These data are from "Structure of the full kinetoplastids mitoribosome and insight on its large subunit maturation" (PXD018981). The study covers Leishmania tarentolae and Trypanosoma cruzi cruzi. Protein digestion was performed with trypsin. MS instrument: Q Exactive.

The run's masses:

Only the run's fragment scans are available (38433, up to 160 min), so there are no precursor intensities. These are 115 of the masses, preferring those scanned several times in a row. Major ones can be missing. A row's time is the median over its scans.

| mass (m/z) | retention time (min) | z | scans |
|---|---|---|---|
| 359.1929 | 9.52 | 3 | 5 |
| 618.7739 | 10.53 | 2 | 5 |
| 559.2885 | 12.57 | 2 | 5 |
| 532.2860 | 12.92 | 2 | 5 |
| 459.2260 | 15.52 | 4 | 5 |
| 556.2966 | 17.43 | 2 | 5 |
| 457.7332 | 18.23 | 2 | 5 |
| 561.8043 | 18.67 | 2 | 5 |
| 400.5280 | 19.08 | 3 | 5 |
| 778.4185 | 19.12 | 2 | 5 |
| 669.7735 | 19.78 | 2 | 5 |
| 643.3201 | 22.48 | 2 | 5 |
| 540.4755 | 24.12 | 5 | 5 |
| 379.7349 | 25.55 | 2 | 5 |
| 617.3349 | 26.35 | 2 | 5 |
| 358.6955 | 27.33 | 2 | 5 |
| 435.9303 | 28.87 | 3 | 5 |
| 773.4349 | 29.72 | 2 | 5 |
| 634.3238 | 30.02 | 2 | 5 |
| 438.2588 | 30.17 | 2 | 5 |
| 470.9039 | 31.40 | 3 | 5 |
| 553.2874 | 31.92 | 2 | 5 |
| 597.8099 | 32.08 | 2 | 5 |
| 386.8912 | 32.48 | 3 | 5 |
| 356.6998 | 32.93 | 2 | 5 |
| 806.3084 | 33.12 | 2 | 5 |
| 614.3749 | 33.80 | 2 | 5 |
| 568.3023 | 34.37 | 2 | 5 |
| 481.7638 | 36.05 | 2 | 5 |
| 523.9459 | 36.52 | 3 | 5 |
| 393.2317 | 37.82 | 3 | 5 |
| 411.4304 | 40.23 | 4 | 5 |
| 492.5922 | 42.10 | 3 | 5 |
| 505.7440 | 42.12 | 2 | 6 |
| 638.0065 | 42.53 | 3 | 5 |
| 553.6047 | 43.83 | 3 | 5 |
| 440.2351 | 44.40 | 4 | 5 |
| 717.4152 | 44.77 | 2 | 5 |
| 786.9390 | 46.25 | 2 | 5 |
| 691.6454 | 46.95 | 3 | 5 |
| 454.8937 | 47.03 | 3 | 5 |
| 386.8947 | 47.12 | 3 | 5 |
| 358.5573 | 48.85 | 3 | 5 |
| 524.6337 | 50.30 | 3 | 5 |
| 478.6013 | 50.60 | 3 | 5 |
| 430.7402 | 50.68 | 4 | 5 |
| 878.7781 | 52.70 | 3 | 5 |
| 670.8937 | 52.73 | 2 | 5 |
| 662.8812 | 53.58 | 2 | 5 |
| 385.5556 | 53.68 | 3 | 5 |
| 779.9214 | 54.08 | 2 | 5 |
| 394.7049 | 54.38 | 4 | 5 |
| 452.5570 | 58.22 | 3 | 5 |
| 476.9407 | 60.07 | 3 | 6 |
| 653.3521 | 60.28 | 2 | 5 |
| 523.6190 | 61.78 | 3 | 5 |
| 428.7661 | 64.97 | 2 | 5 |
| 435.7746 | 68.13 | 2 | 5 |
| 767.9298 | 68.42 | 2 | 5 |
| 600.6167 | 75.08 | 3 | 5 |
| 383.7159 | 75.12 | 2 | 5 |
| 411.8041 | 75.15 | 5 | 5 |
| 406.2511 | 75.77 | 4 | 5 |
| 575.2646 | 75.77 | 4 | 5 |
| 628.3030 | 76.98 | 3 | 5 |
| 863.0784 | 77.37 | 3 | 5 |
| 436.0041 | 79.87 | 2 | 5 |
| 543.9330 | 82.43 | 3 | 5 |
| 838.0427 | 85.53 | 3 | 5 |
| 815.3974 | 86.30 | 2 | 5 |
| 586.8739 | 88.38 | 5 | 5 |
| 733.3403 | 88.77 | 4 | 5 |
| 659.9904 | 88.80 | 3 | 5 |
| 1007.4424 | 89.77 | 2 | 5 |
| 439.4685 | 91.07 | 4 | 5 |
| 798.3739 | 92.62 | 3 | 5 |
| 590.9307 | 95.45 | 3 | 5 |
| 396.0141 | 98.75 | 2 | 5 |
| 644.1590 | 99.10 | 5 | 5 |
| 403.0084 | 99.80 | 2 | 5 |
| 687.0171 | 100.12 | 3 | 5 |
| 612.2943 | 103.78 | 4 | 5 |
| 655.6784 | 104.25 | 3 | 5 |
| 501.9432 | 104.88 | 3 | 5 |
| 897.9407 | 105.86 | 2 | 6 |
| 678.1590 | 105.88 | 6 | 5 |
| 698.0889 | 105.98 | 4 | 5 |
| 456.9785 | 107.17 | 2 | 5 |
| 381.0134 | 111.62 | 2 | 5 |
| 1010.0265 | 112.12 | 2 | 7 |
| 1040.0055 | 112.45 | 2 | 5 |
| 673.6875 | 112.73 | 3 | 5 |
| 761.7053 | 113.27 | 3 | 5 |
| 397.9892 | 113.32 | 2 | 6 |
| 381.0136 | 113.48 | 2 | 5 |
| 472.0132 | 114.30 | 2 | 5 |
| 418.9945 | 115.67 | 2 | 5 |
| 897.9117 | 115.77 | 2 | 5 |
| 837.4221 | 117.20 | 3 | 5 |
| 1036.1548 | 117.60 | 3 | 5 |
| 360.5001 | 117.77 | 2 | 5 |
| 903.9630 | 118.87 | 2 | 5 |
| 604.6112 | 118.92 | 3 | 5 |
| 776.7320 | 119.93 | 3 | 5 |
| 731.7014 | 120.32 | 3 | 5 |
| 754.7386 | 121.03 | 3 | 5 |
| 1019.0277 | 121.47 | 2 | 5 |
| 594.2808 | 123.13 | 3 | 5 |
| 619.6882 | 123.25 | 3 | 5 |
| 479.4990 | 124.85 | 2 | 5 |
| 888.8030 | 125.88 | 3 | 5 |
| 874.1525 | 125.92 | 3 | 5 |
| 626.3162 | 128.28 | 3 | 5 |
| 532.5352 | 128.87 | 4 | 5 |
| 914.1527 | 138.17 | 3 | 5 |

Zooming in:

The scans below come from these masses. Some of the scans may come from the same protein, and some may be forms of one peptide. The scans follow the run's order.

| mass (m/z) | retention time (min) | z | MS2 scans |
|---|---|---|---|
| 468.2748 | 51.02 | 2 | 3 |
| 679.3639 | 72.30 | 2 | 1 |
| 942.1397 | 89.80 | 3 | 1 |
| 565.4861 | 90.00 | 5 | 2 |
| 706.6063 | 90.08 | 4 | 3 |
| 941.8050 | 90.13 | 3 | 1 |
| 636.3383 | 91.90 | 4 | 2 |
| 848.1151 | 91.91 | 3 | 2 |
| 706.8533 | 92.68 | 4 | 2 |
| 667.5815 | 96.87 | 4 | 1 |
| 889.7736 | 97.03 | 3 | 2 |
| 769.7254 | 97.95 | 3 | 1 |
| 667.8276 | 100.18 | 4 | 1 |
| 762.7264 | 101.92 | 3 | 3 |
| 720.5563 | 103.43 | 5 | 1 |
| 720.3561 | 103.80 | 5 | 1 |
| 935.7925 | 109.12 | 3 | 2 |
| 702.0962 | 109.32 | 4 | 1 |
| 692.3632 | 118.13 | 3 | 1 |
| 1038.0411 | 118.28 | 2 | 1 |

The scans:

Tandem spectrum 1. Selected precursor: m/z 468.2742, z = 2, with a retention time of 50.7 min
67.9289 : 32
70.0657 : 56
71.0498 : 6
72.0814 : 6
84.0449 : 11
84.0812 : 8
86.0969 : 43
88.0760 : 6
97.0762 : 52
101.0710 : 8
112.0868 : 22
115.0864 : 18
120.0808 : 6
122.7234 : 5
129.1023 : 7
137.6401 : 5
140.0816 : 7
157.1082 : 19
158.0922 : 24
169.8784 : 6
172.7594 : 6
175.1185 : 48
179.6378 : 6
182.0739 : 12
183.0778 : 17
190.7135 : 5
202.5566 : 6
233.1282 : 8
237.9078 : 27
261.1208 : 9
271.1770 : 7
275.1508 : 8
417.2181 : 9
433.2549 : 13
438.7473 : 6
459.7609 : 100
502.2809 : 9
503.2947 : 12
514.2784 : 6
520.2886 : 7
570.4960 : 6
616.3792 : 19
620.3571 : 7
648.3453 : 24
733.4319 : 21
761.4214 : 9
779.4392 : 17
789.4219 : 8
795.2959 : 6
Candidate: RYLSQLR, probability 0.95
Source protein: Uncharacterized protein (C3747_22g74, A0A2V2XCZ8, Trypanosoma cruzi)
Fragment assignments: 459.7609 = prec-NH3^2+, 175.1185 = y1, 86.0969 = imm L/I, 648.3453 = b5, 158.0922 = y1-NH3, 112.0868 = imm R-NH3, 733.4319 = a6, 616.3792 = y5, 157.1082 = y1-H2O, 779.4392 = y6, 433.2549 = b3, 503.2947 = y4, 84.0449 = imm Q-NH3, 761.4214 = b6, 502.2809 = b4-H2O, 101.0710 = imm Q, 271.1770 = y2-NH3, 520.2886 = b4

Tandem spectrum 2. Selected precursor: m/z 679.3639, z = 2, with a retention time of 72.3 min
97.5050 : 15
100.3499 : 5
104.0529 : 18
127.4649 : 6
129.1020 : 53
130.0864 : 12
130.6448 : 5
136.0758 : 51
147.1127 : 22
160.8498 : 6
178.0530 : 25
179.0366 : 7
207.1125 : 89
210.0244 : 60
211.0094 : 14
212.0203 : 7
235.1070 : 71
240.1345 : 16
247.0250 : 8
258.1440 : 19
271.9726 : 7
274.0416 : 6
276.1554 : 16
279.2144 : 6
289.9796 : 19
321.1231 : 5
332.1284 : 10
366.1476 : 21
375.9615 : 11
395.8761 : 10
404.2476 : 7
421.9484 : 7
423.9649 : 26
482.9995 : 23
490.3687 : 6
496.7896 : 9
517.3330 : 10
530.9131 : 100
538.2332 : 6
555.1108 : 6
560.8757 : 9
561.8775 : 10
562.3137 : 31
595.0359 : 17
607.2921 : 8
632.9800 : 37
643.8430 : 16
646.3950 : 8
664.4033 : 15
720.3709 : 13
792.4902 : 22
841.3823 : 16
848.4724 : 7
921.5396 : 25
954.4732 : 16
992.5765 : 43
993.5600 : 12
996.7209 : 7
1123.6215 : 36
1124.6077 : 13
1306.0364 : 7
Candidate: AYMAEKFLKEK, probability 0.99
Source protein: Uncharacterized protein (C3747_22g74, A0A2V2XCZ8, Trypanosoma cruzi)
Fragment assignments: 207.1125 = a2, 235.1070 = b2, 129.1020 = y1-H2O, 136.0758 = imm Y, 992.5765 = y8, 1123.6215 = y9, 562.3137 = y9^2+, 921.5396 = y7, 792.4902 = y6, 147.1127 = y1, 366.1476 = b3, 258.1440 = y2-H2O, 104.0529 = imm M, 954.4732 = b8, 841.3823 = b7, 643.8430 = y10^2+, 276.1554 = y2, 664.4033 = y5, 130.0864 = y1-NH3, 332.1284 = internal MAE, 517.3330 = y4, 496.7896 = y8^2+, 646.3950 = y5-H2O, 404.2476 = y3

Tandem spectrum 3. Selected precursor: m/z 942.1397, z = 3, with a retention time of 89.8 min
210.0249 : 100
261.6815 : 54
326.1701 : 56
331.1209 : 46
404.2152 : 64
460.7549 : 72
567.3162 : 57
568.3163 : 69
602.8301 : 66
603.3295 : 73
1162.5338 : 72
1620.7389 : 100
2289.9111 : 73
Candidate: RTAANHVGLVNAPDVFTDEADRPETK as its M+1 isotope, probability 0.60
Source protein: Uncharacterized protein (C3747_22g74, A0A2V2XCZ8, Trypanosoma cruzi), if the peptide is right
Fragment assignments: 603.3295 = b12^2+ isotope, 460.7549 = b9^2+, 602.8301 = b12^2+, 404.2152 = b8^2+, 567.3162 = b11^2+, 326.1701 = b6^2+

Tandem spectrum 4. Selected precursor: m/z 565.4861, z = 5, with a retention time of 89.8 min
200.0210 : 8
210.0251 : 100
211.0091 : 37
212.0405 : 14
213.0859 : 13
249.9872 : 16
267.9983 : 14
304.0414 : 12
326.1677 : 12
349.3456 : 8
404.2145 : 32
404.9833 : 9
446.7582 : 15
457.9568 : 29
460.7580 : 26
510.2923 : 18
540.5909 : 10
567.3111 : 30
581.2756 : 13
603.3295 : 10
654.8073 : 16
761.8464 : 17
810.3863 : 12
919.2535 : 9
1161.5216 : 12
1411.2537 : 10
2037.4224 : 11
Candidate: RTAANHVGLVNAPDVFTDEADRPETK, probability 0.90
Source protein: Uncharacterized protein (C3747_22g74, A0A2V2XCZ8, Trypanosoma cruzi)
Fragment assignments: 404.2145 = b8^2+, 567.3111 = b11^2+, 460.7580 = b9^2+, 510.2923 = b10^2+, 761.8464 = y13^2+, 654.8073 = y11^2+, 581.2756 = y10^2+, 1161.5216 = y10, 326.1677 = b6^2+, 810.3863 = y14^2+, 540.5909 = y14^3+

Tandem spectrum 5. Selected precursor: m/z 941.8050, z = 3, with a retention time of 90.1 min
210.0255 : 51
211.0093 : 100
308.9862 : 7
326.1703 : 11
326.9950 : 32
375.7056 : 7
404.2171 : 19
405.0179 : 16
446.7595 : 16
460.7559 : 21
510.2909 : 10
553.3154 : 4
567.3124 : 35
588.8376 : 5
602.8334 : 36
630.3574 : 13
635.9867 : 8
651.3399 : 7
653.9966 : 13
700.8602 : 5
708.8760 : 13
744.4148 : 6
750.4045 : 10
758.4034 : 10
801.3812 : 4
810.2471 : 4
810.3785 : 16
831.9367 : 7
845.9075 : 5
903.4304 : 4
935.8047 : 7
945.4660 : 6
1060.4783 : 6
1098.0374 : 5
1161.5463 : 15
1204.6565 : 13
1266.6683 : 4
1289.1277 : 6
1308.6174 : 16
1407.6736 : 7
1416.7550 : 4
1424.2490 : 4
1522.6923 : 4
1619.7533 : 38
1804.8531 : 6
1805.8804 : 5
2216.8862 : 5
The same neutral mass as scan 4, at another charge and at about the same time. The peaks in common include that scan's b6^2+, b8^2+, b9^2+, b10^2+, b11^2+, y10 and y14^2+.
Candidate: RTAANHVGLVNAPDVFTDEADRPETK, probability 0.99
Source protein: Uncharacterized protein (C3747_22g74, A0A2V2XCZ8, Trypanosoma cruzi)
Fragment assignments: 1619.7533 = y14, 602.8334 = b12^2+, 567.3124 = b11^2+, 460.7559 = b9^2+, 404.2171 = b8^2+, 1308.6174 = y11, 810.3785 = y14^2+, 1161.5463 = y10, 630.3574 = y5, 1204.6565 = b12, 708.8760 = b14^2+, 326.1703 = b6^2+, 758.4034 = b15^2+, 750.4045 = b7, 510.2909 = b10^2+, 1407.6736 = y12, 935.8047 = prec-H2O^3+, 831.9367 = b16^2+, 651.3399 = b6, 375.7056 = b7^2+, 1060.4783 = y9, 1804.8531 = y16, 945.4660 = y8, 845.9075 = y15^2+, 1522.6923 = y13, 801.3812 = y14-H2O^2+, 1416.7550 = b14

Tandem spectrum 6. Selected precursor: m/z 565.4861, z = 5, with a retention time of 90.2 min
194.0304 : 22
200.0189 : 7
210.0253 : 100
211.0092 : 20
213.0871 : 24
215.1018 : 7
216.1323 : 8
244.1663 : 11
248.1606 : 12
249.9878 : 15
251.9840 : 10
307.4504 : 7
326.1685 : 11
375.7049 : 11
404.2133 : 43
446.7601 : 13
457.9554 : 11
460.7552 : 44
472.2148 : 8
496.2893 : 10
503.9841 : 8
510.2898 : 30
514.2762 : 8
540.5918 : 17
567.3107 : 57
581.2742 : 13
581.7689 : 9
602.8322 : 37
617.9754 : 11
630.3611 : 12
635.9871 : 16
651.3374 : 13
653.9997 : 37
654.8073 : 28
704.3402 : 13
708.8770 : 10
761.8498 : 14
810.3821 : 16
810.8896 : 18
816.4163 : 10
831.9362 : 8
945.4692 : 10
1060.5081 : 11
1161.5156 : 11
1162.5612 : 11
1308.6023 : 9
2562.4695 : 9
Same precursor as scan 4 and at about the same time. Shared peaks include scan 4's b10^2+, b11^2+, y10, y10^2+, y11^2+, y13^2+, y14^2+ and y14^3+.
Candidate: RTAANHVGLVNAPDVFTDEADRPETK, probability 0.99
Source protein: Uncharacterized protein (C3747_22g74, A0A2V2XCZ8, Trypanosoma cruzi)
Fragment assignments: 567.3107 = b11^2+, 460.7552 = b9^2+, 404.2133 = b8^2+, 602.8322 = b12^2+, 510.2898 = b10^2+, 654.8073 = y11^2+, 213.0871 = internal PD, 810.8896 = y14^2+ isotope, 540.5918 = y14^3+, 810.3821 = y14^2+, 761.8498 = y13^2+, 581.2742 = y10^2+, 651.3374 = b6, 704.3402 = y12^2+, 248.1606 = y2, 630.3611 = y5, 326.1685 = b6^2+, 1060.5081 = y9, 375.7049 = b7^2+, 1161.5156 = y10, 708.8770 = b14^2+, 816.4163 = y7, 945.4692 = y8, 1308.6023 = y11, 514.2762 = b5, 472.2148 = internal EADR, 831.9362 = b16^2+, 215.1018 = internal DV

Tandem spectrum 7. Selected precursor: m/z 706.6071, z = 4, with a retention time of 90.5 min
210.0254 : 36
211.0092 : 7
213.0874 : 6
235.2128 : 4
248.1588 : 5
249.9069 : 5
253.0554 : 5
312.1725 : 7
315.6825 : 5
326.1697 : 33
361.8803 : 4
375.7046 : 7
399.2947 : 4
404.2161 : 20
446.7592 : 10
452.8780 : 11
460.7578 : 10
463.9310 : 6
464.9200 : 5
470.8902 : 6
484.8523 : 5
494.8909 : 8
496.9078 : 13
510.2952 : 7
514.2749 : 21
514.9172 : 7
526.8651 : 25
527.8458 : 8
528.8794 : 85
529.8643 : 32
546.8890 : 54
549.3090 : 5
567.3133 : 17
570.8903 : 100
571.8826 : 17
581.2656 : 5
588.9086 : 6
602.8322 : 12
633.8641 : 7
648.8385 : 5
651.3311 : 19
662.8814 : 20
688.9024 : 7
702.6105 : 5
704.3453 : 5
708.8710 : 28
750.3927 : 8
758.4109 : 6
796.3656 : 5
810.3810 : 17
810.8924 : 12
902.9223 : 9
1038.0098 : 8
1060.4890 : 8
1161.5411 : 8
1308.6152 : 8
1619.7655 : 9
Same neutral mass as scan 4, in a different charge state. Recurring here: that scan's b6^2+, b8^2+, b9^2+, b10^2+, b11^2+, y10 and y14^2+.
Candidate: RTAANHVGLVNAPDVFTDEADRPETK, probability 0.99
Source protein: Uncharacterized protein (C3747_22g74, A0A2V2XCZ8, Trypanosoma cruzi)
Fragment assignments: 326.1697 = b6^2+, 708.8710 = b14^2+, 514.2749 = b5, 404.2161 = b8^2+, 651.3311 = b6, 810.3810 = y14^2+, 567.3133 = b11^2+, 602.8322 = b12^2+, 460.7578 = b9^2+, 1619.7655 = y14, 902.9223 = y16^2+, 1060.4890 = y9, 1308.6152 = y11, 1161.5411 = y10, 750.3927 = b7, 510.2952 = b10^2+, 375.7046 = b7^2+, 758.4109 = b15^2+, 248.1588 = y2, 704.3453 = y12^2+, 315.6825 = y5^2+

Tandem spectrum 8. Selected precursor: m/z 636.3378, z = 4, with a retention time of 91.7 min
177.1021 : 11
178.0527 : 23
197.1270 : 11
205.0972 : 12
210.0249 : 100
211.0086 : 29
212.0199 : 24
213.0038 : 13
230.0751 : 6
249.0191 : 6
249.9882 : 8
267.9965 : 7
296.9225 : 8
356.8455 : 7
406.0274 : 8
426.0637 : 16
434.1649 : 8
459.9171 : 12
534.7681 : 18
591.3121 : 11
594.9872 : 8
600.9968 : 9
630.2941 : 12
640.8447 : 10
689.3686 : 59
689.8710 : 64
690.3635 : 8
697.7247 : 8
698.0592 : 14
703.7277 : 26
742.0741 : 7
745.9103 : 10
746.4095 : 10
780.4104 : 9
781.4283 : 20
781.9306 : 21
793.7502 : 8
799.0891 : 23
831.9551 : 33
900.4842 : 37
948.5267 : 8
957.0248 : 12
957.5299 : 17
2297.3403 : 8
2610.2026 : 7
Candidate: FGNDPVLHTALPVIHAGQNERTR, probability 0.99
Source protein: Uncharacterized protein (C3747_22g74, A0A2V2XCZ8, Trypanosoma cruzi)
Fragment assignments: 689.8710 = y12^2+ isotope, 689.3686 = y12^2+, 900.4842 = y16^2+, 831.9551 = y15^2+, 703.7277 = y19^3+, 799.0891 = y22^3+, 781.9306 = y14^2+ isotope, 781.4283 = y14^2+, 534.7681 = y9^2+, 957.5299 = y17^2+ isotope, 957.0248 = y17^2+, 459.9171 = y12^3+, 205.0972 = b2, 630.2941 = b6, 177.1021 = a2, 591.3121 = y10^2+, 197.1270 = internal PV, 746.4095 = y13^2+ isotope, 745.9103 = y13^2+, 640.8447 = y11^2+, 434.1649 = b4, 356.8455 = y9^3+, 742.0741 = y20^3+, 230.0751 = internal ND

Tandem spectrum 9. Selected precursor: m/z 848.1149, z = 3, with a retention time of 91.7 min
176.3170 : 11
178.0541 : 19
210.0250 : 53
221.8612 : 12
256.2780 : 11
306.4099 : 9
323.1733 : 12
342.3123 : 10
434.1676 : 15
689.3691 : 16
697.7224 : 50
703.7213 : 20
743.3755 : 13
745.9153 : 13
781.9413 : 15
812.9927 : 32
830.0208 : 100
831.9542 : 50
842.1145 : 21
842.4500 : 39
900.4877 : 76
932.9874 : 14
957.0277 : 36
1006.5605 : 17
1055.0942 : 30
The same neutral mass as scan 8, at another charge and at about the same time. Recurring here: that scan's b4, y12^2+, y13^2+, y15^2+, y16^2+ and y17^2+.
Candidate: FGNDPVLHTALPVIHAGQNERTR, probability 0.90
Source protein: Uncharacterized protein (C3747_22g74, A0A2V2XCZ8, Trypanosoma cruzi)
Fragment assignments: 900.4877 = y16^2+, 831.9542 = y15^2+, 842.4500 = prec-NH3^3+, 957.0277 = y17^2+, 1055.0942 = y19^2+, 842.1145 = prec-H2O^3+, 1006.5605 = y18^2+, 689.3691 = y12^2+, 434.1676 = b4, 743.3755 = b7, 745.9153 = y13^2+

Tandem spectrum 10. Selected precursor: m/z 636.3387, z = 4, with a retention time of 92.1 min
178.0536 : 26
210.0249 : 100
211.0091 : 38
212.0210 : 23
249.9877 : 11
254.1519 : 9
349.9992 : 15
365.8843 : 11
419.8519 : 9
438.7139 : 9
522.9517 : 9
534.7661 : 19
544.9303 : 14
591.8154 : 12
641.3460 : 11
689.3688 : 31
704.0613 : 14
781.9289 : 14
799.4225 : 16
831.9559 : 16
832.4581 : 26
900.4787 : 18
The same neutral mass as scan 9, at another charge and at about the same time. Recurring here: that scan's y12^2+, y15^2+ and y16^2+.
Candidate: FGNDPVLHTALPVIHAGQNERTR, probability 0.60
Source protein: Uncharacterized protein (C3747_22g74, A0A2V2XCZ8, Trypanosoma cruzi), if the peptide is right
Fragment assignments: 689.3688 = y12^2+, 832.4581 = y15^2+ isotope, 534.7661 = y9^2+, 900.4787 = y16^2+, 831.9559 = y15^2+

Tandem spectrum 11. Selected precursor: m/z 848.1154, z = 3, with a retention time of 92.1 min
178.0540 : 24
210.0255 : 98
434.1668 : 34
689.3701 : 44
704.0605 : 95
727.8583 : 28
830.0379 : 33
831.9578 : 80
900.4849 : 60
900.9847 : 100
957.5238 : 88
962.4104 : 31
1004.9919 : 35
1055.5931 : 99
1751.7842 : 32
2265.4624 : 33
The same precursor as scan 9 and at about the same time. Shared peaks include that scan's b4, y12^2+, y15^2+ and y16^2+.
Candidate: FGNDPVLHTALPVIHAGQNERTR, probability 0.60
Source protein: Uncharacterized protein (C3747_22g74, A0A2V2XCZ8, Trypanosoma cruzi), if the peptide is right
Fragment assignments: 900.9847 = y16^2+ isotope, 831.9578 = y15^2+, 900.4849 = y16^2+, 689.3701 = y12^2+, 434.1668 = b4

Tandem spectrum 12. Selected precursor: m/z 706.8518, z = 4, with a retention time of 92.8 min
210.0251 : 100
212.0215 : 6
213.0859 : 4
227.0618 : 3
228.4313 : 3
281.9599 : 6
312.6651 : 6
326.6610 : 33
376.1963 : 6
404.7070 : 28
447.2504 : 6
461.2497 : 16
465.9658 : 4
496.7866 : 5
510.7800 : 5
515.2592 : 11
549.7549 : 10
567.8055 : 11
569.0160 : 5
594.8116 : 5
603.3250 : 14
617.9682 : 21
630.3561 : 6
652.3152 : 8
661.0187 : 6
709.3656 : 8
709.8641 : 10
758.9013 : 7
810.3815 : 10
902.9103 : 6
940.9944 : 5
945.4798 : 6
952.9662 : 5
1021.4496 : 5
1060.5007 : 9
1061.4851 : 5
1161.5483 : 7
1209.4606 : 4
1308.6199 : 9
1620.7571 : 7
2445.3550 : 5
Against scan 7, this peptide measures about 0.98 Da heavier. Recurring here: scan 7's y9, y10, y11, y14^2+ and y16^2+. Moved by the same mass, divided by the ion's charge: scan 7's b5 to 515.2592, b6 to 652.3152, b6^2+ to 326.6610, b7^2+ to 376.1963, b8^2+ to 404.7070.
Candidate: RTAAN[Deamidated]HVGLVNAPDVFTDEADRPETK, probability 0.95
Source protein: Uncharacterized protein (C3747_22g74, A0A2V2XCZ8, Trypanosoma cruzi)
Fragment assignments: 326.6610 = b6^2+, 404.7070 = b8^2+, 461.2497 = b9^2+, 603.3250 = b12^2+, 567.8055 = b11^2+, 515.2592 = b5, 810.3815 = y14^2+, 709.8641 = b14^2+ isotope, 1060.5007 = y9, 1308.6199 = y11, 652.3152 = b6, 709.3656 = b14^2+, 758.9013 = b15^2+, 1161.5483 = y10, 945.4798 = y8, 376.1963 = b7^2+, 630.3561 = y5, 902.9103 = y16^2+, 594.8116 = b12-NH3^2+, 510.7800 = b10^2+, 213.0859 = internal PD

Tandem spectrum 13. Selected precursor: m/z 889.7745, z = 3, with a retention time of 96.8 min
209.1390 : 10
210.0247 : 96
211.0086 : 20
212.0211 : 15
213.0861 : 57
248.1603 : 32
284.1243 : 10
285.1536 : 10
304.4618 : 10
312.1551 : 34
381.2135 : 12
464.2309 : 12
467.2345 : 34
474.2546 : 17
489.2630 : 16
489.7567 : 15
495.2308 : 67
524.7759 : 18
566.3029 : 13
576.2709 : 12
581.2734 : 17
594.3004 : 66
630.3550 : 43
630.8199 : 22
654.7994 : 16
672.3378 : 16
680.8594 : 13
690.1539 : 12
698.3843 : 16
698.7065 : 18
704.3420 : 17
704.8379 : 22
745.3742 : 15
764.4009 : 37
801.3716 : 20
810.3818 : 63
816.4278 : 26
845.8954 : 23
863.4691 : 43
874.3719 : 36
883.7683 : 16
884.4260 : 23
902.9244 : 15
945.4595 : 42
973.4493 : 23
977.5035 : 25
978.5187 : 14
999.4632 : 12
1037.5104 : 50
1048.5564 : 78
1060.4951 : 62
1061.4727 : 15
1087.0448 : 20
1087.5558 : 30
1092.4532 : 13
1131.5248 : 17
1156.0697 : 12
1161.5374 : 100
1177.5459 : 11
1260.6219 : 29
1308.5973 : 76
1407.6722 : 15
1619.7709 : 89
Against scan 5, this peptide measures about 156.09 Da lighter. The peaks in common include scan 5's y8, y9, y10, y11, y12, y14, y14^2+ and y15^2+. Shifted by that mass, divided by the ion's charge: that scan's b7 to 594.3004 (b6 here), b11^2+ to 489.2630 (b10^2+ here), b12 to 1048.5564 (b11 here), b12^2+ to 524.7759 (b11^2+ here), b14^2+ to 630.8199 (b13^2+ here).
Candidate: TAANHVGLVNAPDVFTDEADRPETK, probability 0.99
Source protein: Uncharacterized protein (C3747_22g74, A0A2V2XCZ8, Trypanosoma cruzi)
Fragment assignments: 1161.5374 = y10, 1619.7709 = y14, 1048.5564 = b11, 1308.5973 = y11, 495.2308 = b5, 594.3004 = b6, 810.3818 = y14^2+, 1060.4951 = y9, 213.0861 = internal PD, 1037.5104 = y19^2+, 630.3550 = y5, 863.4691 = b9, 945.4595 = y8, 764.4009 = b8, 312.1551 = internal PDV, 467.2345 = a5, 248.1603 = y2, 1087.5558 = y20^2+ isotope, 1260.6219 = b13, 816.4278 = y7, 977.5035 = b10, 845.8954 = y15^2+, 704.8379 = y12^2+ isotope, 630.8199 = b13^2+, 801.3716 = y14-H2O^2+, 1087.0448 = y20^2+, 524.7759 = b11^2+, 581.2734 = y10^2+, 474.2546 = y4, 704.3420 = y12^2+, 489.2630 = b10^2+, 883.7683 = prec-H2O^3+, 654.7994 = y11^2+, 745.3742 = y6, 902.9244 = y16^2+, 1407.6722 = y12, 566.3029 = a6, 464.2309 = y8-H2O^2+, 284.1243 = internal APD, 285.1536 = internal VNA

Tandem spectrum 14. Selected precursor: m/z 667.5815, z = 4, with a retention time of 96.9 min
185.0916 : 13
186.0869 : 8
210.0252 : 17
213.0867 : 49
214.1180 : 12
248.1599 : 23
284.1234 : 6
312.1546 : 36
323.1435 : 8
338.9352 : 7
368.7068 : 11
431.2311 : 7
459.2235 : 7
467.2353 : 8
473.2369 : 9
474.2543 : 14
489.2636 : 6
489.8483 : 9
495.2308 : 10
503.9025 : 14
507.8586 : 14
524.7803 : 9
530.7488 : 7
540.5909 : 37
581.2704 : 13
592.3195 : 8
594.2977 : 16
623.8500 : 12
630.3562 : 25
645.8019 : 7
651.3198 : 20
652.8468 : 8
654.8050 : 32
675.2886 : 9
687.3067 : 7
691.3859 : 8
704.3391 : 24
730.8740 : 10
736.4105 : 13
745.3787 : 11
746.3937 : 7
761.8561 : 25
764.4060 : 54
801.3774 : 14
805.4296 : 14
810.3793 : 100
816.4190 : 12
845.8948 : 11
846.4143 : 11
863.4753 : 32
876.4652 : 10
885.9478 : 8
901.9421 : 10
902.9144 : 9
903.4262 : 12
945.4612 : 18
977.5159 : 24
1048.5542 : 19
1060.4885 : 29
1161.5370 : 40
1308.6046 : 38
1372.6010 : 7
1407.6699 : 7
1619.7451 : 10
The same neutral mass as scan 13, at another charge and at about the same time. Shared peaks include scan 13's y11, y11^2+, y12, y12^2+, y14, y14^2+, y15^2+ and y16^2+.
Candidate: TAANHVGLVNAPDVFTDEADRPETK, probability 0.99
Source protein: Uncharacterized protein (C3747_22g74, A0A2V2XCZ8, Trypanosoma cruzi)
Fragment assignments: 810.3793 = y14^2+, 764.4060 = b8, 213.0867 = internal PD, 1161.5370 = y10, 1308.6046 = y11, 540.5909 = y14^3+, 312.1546 = internal PDV, 863.4753 = b9, 654.8050 = y11^2+, 1060.4885 = y9, 761.8561 = y13^2+, 630.3562 = y5, 704.3391 = y12^2+, 977.5159 = b10, 248.1599 = y2, 651.3198 = b7, 1048.5542 = b11, 945.4612 = y8, 594.2977 = b6, 801.3774 = y14-H2O^2+, 474.2543 = y4, 736.4105 = a8, 581.2704 = y10^2+, 185.0916 = internal PD-CO, 214.1180 = internal VN, 816.4190 = y7, 845.8948 = y15^2+, 745.3787 = y6, 495.2308 = b5, 1619.7451 = y14, 524.7803 = b11^2+, 473.2369 = y8^2+, 902.9144 = y16^2+, 186.0869 = internal AN, 323.1435 = internal ANH, 467.2353 = a5, 459.2235 = internal PDVF, 1407.6699 = y12, 645.8019 = y11-H2O^2+, 530.7488 = y9^2+, 746.3937 = b8-H2O, 284.1234 = internal APD, 489.2636 = b10^2+

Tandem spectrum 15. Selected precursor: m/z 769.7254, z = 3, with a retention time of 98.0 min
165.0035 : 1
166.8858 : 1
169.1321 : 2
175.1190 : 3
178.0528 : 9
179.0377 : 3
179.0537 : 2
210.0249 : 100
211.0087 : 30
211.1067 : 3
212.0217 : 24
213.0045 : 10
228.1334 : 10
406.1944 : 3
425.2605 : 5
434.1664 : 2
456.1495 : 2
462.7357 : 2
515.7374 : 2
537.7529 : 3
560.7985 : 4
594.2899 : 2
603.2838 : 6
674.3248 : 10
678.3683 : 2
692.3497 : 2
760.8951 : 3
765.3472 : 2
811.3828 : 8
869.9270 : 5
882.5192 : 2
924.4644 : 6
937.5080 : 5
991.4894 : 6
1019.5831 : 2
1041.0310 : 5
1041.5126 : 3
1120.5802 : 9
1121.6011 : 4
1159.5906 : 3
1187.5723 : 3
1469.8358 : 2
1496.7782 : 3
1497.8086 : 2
Candidate: FGNDPVLHTALPVIHAGQNER and a sodium ion in place of a proton (+21.982 Da), position not fixed by the fragments, probability 0.40
Source protein: Uncharacterized protein (C3747_22g74, A0A2V2XCZ8, Trypanosoma cruzi), if the peptide is right
Fragment assignments: 674.3248 = y6, 1120.5802 = y10, 811.3828 = y7, 603.2838 = y5, 924.4644 = y8, 560.7985 = y10^2+, 175.1190 = y1, 1187.5723 = b11, 406.1944 = y7^2+, 537.7529 = b10^2+, 1496.7782 = b14, 1159.5906 = a11, 462.7357 = y8^2+, 594.2899 = b11^2+, 692.3497 = b13^2+, 456.1495 = b4, 765.3472 = b7

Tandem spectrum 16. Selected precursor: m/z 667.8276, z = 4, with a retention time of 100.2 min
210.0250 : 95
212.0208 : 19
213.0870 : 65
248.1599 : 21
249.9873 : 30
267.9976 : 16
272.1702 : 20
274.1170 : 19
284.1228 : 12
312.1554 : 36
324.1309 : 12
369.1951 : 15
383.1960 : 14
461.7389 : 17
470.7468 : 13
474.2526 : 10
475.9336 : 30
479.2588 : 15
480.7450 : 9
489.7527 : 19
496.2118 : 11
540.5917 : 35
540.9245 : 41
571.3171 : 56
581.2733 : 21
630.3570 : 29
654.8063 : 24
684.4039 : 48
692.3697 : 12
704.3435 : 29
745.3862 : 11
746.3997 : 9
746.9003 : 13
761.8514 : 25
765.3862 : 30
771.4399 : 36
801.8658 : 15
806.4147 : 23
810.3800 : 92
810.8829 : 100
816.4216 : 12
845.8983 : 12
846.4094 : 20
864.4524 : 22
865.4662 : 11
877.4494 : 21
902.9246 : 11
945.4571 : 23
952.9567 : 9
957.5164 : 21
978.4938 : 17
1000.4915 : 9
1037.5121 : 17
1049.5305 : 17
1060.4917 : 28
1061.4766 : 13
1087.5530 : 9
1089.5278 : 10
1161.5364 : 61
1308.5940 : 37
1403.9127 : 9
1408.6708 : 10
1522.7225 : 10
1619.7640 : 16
Relative to scan 13, this peptide measures about 0.98 Da heavier. Recurring here: that scan's y11, y11^2+, y12^2+, y14, y14^2+, y15^2+, y16^2+ and y19^2+. Moved by the same mass, divided by the ion's charge: that scan's b5 to 496.2118, b8 to 765.3862, b9 to 864.4524, b10 to 978.4938, b10^2+ to 489.7527.
Candidate: TAAN[Deamidated]HVGLVNAPDVFTDEADRPETK, probability 0.90
Source protein: Uncharacterized protein (C3747_22g74, A0A2V2XCZ8, Trypanosoma cruzi)
Fragment assignments: 810.8829 = y14^2+ isotope, 810.3800 = y14^2+, 213.0870 = internal PD, 1161.5364 = y10, 540.9245 = y14^3+ isotope, 1308.5940 = y11, 312.1554 = internal PDV, 540.5917 = y14^3+, 765.3862 = b8, 704.3435 = y12^2+, 630.3570 = y5, 1060.4917 = y9, 761.8514 = y13^2+, 654.8063 = y11^2+, 945.4571 = y8, 864.4524 = b9, 581.2733 = y10^2+, 248.1599 = y2, 489.7527 = b10^2+, 1049.5305 = b11, 1037.5121 = y19^2+, 978.4938 = b10, 1619.7640 = y14, 801.8658 = y14-NH3^2+, 383.1960 = b8^2+, 845.8983 = y15^2+, 284.1228 = internal APD, 816.4216 = y7, 324.1309 = internal AN[Deamidated]H, 745.3862 = y6, 496.2118 = b5, 902.9246 = y16^2+, 1089.5278 = b21-NH3^2+, 1522.7225 = y13, 474.2526 = y4, 1000.4915 = y18-NH3^2+, 480.7450 = b10-H2O^2+

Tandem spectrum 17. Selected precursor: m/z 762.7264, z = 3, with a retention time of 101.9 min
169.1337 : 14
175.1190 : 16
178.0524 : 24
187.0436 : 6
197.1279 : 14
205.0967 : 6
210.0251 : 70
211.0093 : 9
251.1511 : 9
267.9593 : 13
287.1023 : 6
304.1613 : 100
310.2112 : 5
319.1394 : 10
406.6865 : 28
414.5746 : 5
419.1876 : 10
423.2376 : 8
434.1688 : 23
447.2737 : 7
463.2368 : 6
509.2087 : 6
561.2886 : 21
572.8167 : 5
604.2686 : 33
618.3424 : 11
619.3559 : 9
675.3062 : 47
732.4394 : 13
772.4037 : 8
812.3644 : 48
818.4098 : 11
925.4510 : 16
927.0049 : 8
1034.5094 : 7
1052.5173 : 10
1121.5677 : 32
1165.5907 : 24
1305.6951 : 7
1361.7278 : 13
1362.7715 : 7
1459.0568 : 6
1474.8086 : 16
Relative to scan 8, this peptide measures about 256.16 Da lighter. Recurring here: scan 8's b2 and b4. Shifted by that mass, divided by the ion's charge: scan 8's y9^2+ to 406.6865 (y7^2+ here), y12^2+ to 561.2886 (y10^2+ here), y16^2+ to 772.4037 (y14^2+ here).
Candidate: FGNDPVLHTALPVIHAGQN[Deamidated]ER, probability 0.99
Source protein: Uncharacterized protein (C3747_22g74, A0A2V2XCZ8, Trypanosoma cruzi)
Fragment assignments: 304.1613 = y2, 812.3644 = y7, 675.3062 = y6, 604.2686 = y5, 1121.5677 = y10, 406.6865 = y7^2+, 1165.5907 = b11, 434.1688 = b4, 561.2886 = y10^2+, 925.4510 = y8, 175.1190 = y1, 1474.8086 = b14, 169.1337 = internal PV-CO, 197.1279 = internal PV, 1361.7278 = b13, 1052.5173 = b10, 419.1876 = y3, 319.1394 = b3, 251.1511 = internal LH, 619.3559 = internal PVLHTA, 927.0049 = y17^2+, 423.2376 = internal LHTA, 772.4037 = y14^2+, 1034.5094 = b10-H2O, 447.2737 = internal PVLH, 1305.6951 = y12, 205.0967 = b2, 310.2112 = internal PVL

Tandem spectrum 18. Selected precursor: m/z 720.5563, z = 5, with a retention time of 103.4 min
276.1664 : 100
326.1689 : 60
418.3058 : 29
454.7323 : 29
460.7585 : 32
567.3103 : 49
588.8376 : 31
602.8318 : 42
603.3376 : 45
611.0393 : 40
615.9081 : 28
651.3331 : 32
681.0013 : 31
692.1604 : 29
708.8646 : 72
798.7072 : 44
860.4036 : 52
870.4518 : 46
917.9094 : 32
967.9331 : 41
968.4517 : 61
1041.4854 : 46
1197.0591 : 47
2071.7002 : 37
Candidate: RTAANHVGLVNAPDVFTDEADRPETKWSQDTR as its M+2 isotope, probability 0.85 / RTAANHVGLVNAPDVFTDEADRPETKWSQ[Deamidated]DTR as its M+1 isotope, probability 0.05
A deamidated peptide is hard to tell from a heavier isotope of the unmodified one.
Source protein: Uncharacterized protein (C3747_22g74, A0A2V2XCZ8, Trypanosoma cruzi)
Fragment assignments (best match): 276.1664 = y2, 708.8646 = b14^2+, 326.1689 = b6^2+, 567.3103 = b11^2+, 1197.0591 = y20^2+, 1041.4854 = y17^2+, 603.3376 = b12^2+ isotope, 602.8318 = b12^2+, 967.9331 = y16^2+, 651.3331 = b6, 460.7585 = b9^2+

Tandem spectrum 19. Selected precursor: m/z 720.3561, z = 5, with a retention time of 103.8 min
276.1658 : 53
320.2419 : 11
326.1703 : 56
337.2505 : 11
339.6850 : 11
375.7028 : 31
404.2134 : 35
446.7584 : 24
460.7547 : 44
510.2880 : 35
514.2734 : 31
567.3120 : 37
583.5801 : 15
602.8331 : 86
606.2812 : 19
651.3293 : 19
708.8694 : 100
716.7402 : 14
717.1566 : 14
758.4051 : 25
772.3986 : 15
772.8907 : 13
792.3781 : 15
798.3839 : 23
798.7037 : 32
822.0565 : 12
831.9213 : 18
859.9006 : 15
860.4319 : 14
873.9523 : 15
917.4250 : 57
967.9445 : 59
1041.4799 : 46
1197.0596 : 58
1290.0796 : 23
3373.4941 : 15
Candidate: RTAANHVGLVNAPDVFTDEADRPETKWSQDTR as its M+1 isotope, probability 0.99
Source protein: Uncharacterized protein (C3747_22g74, A0A2V2XCZ8, Trypanosoma cruzi)
Fragment assignments: 708.8694 = b14^2+, 602.8331 = b12^2+, 967.9445 = y16^2+, 1197.0596 = y20^2+, 917.4250 = y15^2+, 326.1703 = b6^2+, 276.1658 = y2, 1041.4799 = y17^2+, 460.7547 = b9^2+, 567.3120 = b11^2+, 404.2134 = b8^2+, 510.2880 = b10^2+, 375.7028 = b7^2+, 514.2734 = b5, 758.4051 = b15^2+, 798.3839 = y20^3+, 651.3293 = b6, 606.2812 = y5, 873.9523 = b17-NH3^2+, 859.9006 = y14^2+, 792.3781 = y6, 716.7402 = prec-NH3^5+, 822.0565 = y21^3+

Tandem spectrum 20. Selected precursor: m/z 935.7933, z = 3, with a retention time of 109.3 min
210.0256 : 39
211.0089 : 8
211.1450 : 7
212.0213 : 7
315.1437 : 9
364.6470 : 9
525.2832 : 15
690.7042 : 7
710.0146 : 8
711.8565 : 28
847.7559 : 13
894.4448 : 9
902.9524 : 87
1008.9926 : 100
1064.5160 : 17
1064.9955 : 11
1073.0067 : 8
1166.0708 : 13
Candidate: YTPIWQPDPAVDHVAPLRESDENR, probability 0.90
Source protein: Uncharacterized protein (C3747_22g74, A0A2V2XCZ8, Trypanosoma cruzi)
Fragment assignments: 1008.9926 = y18^2+, 902.9524 = y16^2+, 711.8565 = y12^2+, 1064.5160 = y19-NH3^2+, 525.2832 = internal PIWQ, 847.7559 = y22^3+, 1166.0708 = y20^2+, 315.1437 = internal WQ, 894.4448 = b16^2+, 1073.0067 = y19^2+, 211.1450 = internal PI

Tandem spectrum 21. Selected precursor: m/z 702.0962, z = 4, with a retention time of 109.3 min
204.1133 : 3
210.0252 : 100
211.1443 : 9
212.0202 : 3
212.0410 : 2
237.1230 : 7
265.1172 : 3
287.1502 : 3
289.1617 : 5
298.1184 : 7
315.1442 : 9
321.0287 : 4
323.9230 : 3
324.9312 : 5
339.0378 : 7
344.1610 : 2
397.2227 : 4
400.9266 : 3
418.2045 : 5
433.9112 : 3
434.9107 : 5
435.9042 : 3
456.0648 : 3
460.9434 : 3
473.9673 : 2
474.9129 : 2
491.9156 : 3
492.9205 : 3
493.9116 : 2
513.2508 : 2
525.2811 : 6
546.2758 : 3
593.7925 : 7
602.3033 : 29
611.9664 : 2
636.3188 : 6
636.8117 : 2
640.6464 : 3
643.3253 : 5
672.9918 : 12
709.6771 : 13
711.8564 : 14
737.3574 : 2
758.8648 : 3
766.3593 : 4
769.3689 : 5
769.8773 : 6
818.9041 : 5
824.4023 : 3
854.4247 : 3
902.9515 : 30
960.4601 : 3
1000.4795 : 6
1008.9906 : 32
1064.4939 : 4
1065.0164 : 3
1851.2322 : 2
Same neutral mass as scan 20, in a different charge state and at about the same time. Recurring here: scan 20's y12^2+, y16^2+ and y18^2+.
Candidate: YTPIWQPDPAVDHVAPLRESDENR, probability 0.99
Source protein: Uncharacterized protein (C3747_22g74, A0A2V2XCZ8, Trypanosoma cruzi)
Fragment assignments: 1008.9906 = y18^2+, 902.9515 = y16^2+, 602.3033 = y16^3+, 711.8564 = y12^2+, 672.9918 = y18^3+, 211.1443 = internal PI, 315.1442 = internal WQ, 237.1230 = a2, 593.7925 = y10^2+, 769.8773 = y13^2+ isotope, 525.2811 = internal PIWQ, 1000.4795 = y8-H2O, 818.9041 = y14^2+, 769.3689 = y13^2+, 643.3253 = y11^2+, 289.1617 = y2, 418.2045 = y3, 397.2227 = internal PIW, 1064.4939 = y19-NH3^2+, 854.4247 = y15^2+, 265.1172 = b2, 960.4601 = y17^2+, 287.1502 = internal WQ-CO, 546.2758 = y14^3+, 640.6464 = y17^3+, 737.3574 = internal PIWQPD, 344.1610 = b3-H2O, 513.2508 = y13^3+, 474.9129 = y12^3+

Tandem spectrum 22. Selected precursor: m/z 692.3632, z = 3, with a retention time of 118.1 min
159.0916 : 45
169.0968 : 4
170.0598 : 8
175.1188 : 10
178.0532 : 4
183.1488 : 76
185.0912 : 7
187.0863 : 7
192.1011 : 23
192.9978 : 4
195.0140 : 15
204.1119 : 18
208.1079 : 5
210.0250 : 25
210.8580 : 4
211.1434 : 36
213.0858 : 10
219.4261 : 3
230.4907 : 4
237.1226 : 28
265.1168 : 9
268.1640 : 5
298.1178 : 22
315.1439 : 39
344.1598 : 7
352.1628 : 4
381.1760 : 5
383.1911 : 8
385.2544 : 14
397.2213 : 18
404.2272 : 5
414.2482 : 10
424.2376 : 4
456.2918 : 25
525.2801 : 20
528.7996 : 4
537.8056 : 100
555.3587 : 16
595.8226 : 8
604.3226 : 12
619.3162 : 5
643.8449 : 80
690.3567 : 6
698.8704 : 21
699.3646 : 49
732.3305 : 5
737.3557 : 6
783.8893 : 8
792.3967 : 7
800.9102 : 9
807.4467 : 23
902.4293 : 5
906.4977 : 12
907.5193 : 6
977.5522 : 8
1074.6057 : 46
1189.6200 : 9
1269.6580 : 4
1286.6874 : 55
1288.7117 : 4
Compared with scan 21, this peptide measures about 730.29 Da lighter. Recurring here: that scan's b2. Shifted by that mass, divided by the ion's charge: that scan's y13^2+ to 404.2272 (y7^2+ here), y16^2+ to 537.8056 (y10^2+ here), y18^2+ to 643.8449 (y12^2+ here).
Candidate: YTPIWQPDPAVDHVAPLR, probability 0.99
Source protein: Uncharacterized protein (C3747_22g74, A0A2V2XCZ8, Trypanosoma cruzi)
Fragment assignments: 537.8056 = y10^2+, 643.8449 = y12^2+, 183.1488 = internal PI-CO, 1286.6874 = y12, 699.3646 = y13-NH3^2+, 1074.6057 = y10, 159.0916 = imm W, 315.1439 = internal WQ, 211.1434 = internal PI, 237.1226 = a2, 456.2918 = y4, 807.4467 = y7, 698.8704 = y13-H2O^2+, 525.2801 = internal PIWQ, 397.2213 = internal PIW, 555.3587 = y5, 385.2544 = y3, 604.3226 = y16^3+, 175.1188 = y1, 213.0858 = internal PD, 800.9102 = y14^2+, 265.1168 = b2, 1189.6200 = y11, 383.1911 = internal DPAV, 977.5522 = y9, 344.1598 = b3-H2O, 792.3967 = y14-NH3^2+, 185.0912 = internal PD-CO, 737.3557 = internal PIWQPD, 268.1640 = internal PAV, 619.3162 = internal PAVDHV, 404.2272 = y7^2+, 381.1760 = internal PDPA, 1269.6580 = y12-NH3, 352.1628 = internal VDH, 528.7996 = y10-H2O^2+, 169.0968 = internal PA

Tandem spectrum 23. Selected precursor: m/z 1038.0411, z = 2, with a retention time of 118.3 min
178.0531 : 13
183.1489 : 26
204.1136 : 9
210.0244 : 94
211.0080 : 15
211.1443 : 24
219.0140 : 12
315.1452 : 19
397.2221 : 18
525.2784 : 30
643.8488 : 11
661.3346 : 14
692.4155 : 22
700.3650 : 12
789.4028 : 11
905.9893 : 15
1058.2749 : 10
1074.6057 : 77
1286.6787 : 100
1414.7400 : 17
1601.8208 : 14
The same neutral mass as scan 22, in a different charge state and at about the same time. The peaks in common include that scan's y10, y12 and y12^2+.
Candidate: YTPIWQPDPAVDHVAPLR, probability 0.90
Source protein: Uncharacterized protein (C3747_22g74, A0A2V2XCZ8, Trypanosoma cruzi)
Fragment assignments: 1286.6787 = y12, 1074.6057 = y10, 525.2784 = internal PIWQ, 183.1489 = internal PI-CO, 211.1443 = internal PI, 692.4155 = y6, 315.1452 = internal WQ, 397.2221 = internal PIW, 1414.7400 = y13, 905.9893 = y16^2+, 661.3346 = b5, 789.4028 = b6, 643.8488 = y12^2+

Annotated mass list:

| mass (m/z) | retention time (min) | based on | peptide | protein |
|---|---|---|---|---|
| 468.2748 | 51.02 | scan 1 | RYLSQLR | Uncharacterized protein (A0A2V2XCZ8) |
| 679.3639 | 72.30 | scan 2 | AYMAEKFLKEK | Uncharacterized protein (A0A2V2XCZ8) |
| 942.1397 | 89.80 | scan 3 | RTAANHVGLVNAPDVFTDEADRPETK as its M+1 isotope (uncertain) | Uncharacterized protein (A0A2V2XCZ8), if the peptide is right |
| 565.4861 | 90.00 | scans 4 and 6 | RTAANHVGLVNAPDVFTDEADRPETK | Uncharacterized protein (A0A2V2XCZ8) |
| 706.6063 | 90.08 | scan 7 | RTAANHVGLVNAPDVFTDEADRPETK | Uncharacterized protein (A0A2V2XCZ8) |
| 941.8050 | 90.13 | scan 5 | RTAANHVGLVNAPDVFTDEADRPETK | Uncharacterized protein (A0A2V2XCZ8) |
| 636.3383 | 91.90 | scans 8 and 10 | FGNDPVLHTALPVIHAGQNERTR | Uncharacterized protein (A0A2V2XCZ8) |
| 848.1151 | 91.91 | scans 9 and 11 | FGNDPVLHTALPVIHAGQNERTR | Uncharacterized protein (A0A2V2XCZ8) |
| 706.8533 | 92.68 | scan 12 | RTAAN[Deamidated]HVGLVNAPDVFTDEADRPETK | Uncharacterized protein (A0A2V2XCZ8) |
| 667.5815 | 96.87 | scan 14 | TAANHVGLVNAPDVFTDEADRPETK | Uncharacterized protein (A0A2V2XCZ8) |
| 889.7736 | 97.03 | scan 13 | TAANHVGLVNAPDVFTDEADRPETK | Uncharacterized protein (A0A2V2XCZ8) |
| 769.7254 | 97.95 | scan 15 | FGNDPVLHTALPVIHAGQNER and a sodium ion in place of a proton (+21.982 Da), position not fixed by the fragments (only a guess) | Uncharacterized protein (A0A2V2XCZ8), if the peptide is right |
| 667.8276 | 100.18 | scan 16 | TAAN[Deamidated]HVGLVNAPDVFTDEADRPETK | Uncharacterized protein (A0A2V2XCZ8) |
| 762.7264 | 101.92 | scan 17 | FGNDPVLHTALPVIHAGQN[Deamidated]ER | Uncharacterized protein (A0A2V2XCZ8) |
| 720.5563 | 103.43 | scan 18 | RTAANHVGLVNAPDVFTDEADRPETKWSQDTR as its M+2 isotope | Uncharacterized protein (A0A2V2XCZ8) |
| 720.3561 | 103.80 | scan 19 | RTAANHVGLVNAPDVFTDEADRPETKWSQDTR as its M+1 isotope | Uncharacterized protein (A0A2V2XCZ8) |
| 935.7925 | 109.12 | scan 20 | YTPIWQPDPAVDHVAPLRESDENR | Uncharacterized protein (A0A2V2XCZ8) |
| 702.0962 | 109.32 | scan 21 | YTPIWQPDPAVDHVAPLRESDENR | Uncharacterized protein (A0A2V2XCZ8) |
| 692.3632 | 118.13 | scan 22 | YTPIWQPDPAVDHVAPLR | Uncharacterized protein (A0A2V2XCZ8) |
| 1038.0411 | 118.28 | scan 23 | YTPIWQPDPAVDHVAPLR | Uncharacterized protein (A0A2V2XCZ8) |

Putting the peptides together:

- Scans 1, 2, 4, 5, 6, 7, 8, 9, 12, 13, 14, 16, 17, 18, 19, 20, 21, 22 and 23: 9 peptides of Uncharacterized protein (C3747_22g74, A0A2V2XCZ8, Trypanosoma cruzi). These scans cover residues 26-49, 71-93, 148-154, 158-189 and 194-204 of its 1152 residues. Scans 3, 10, 11 and 15 may belong here too.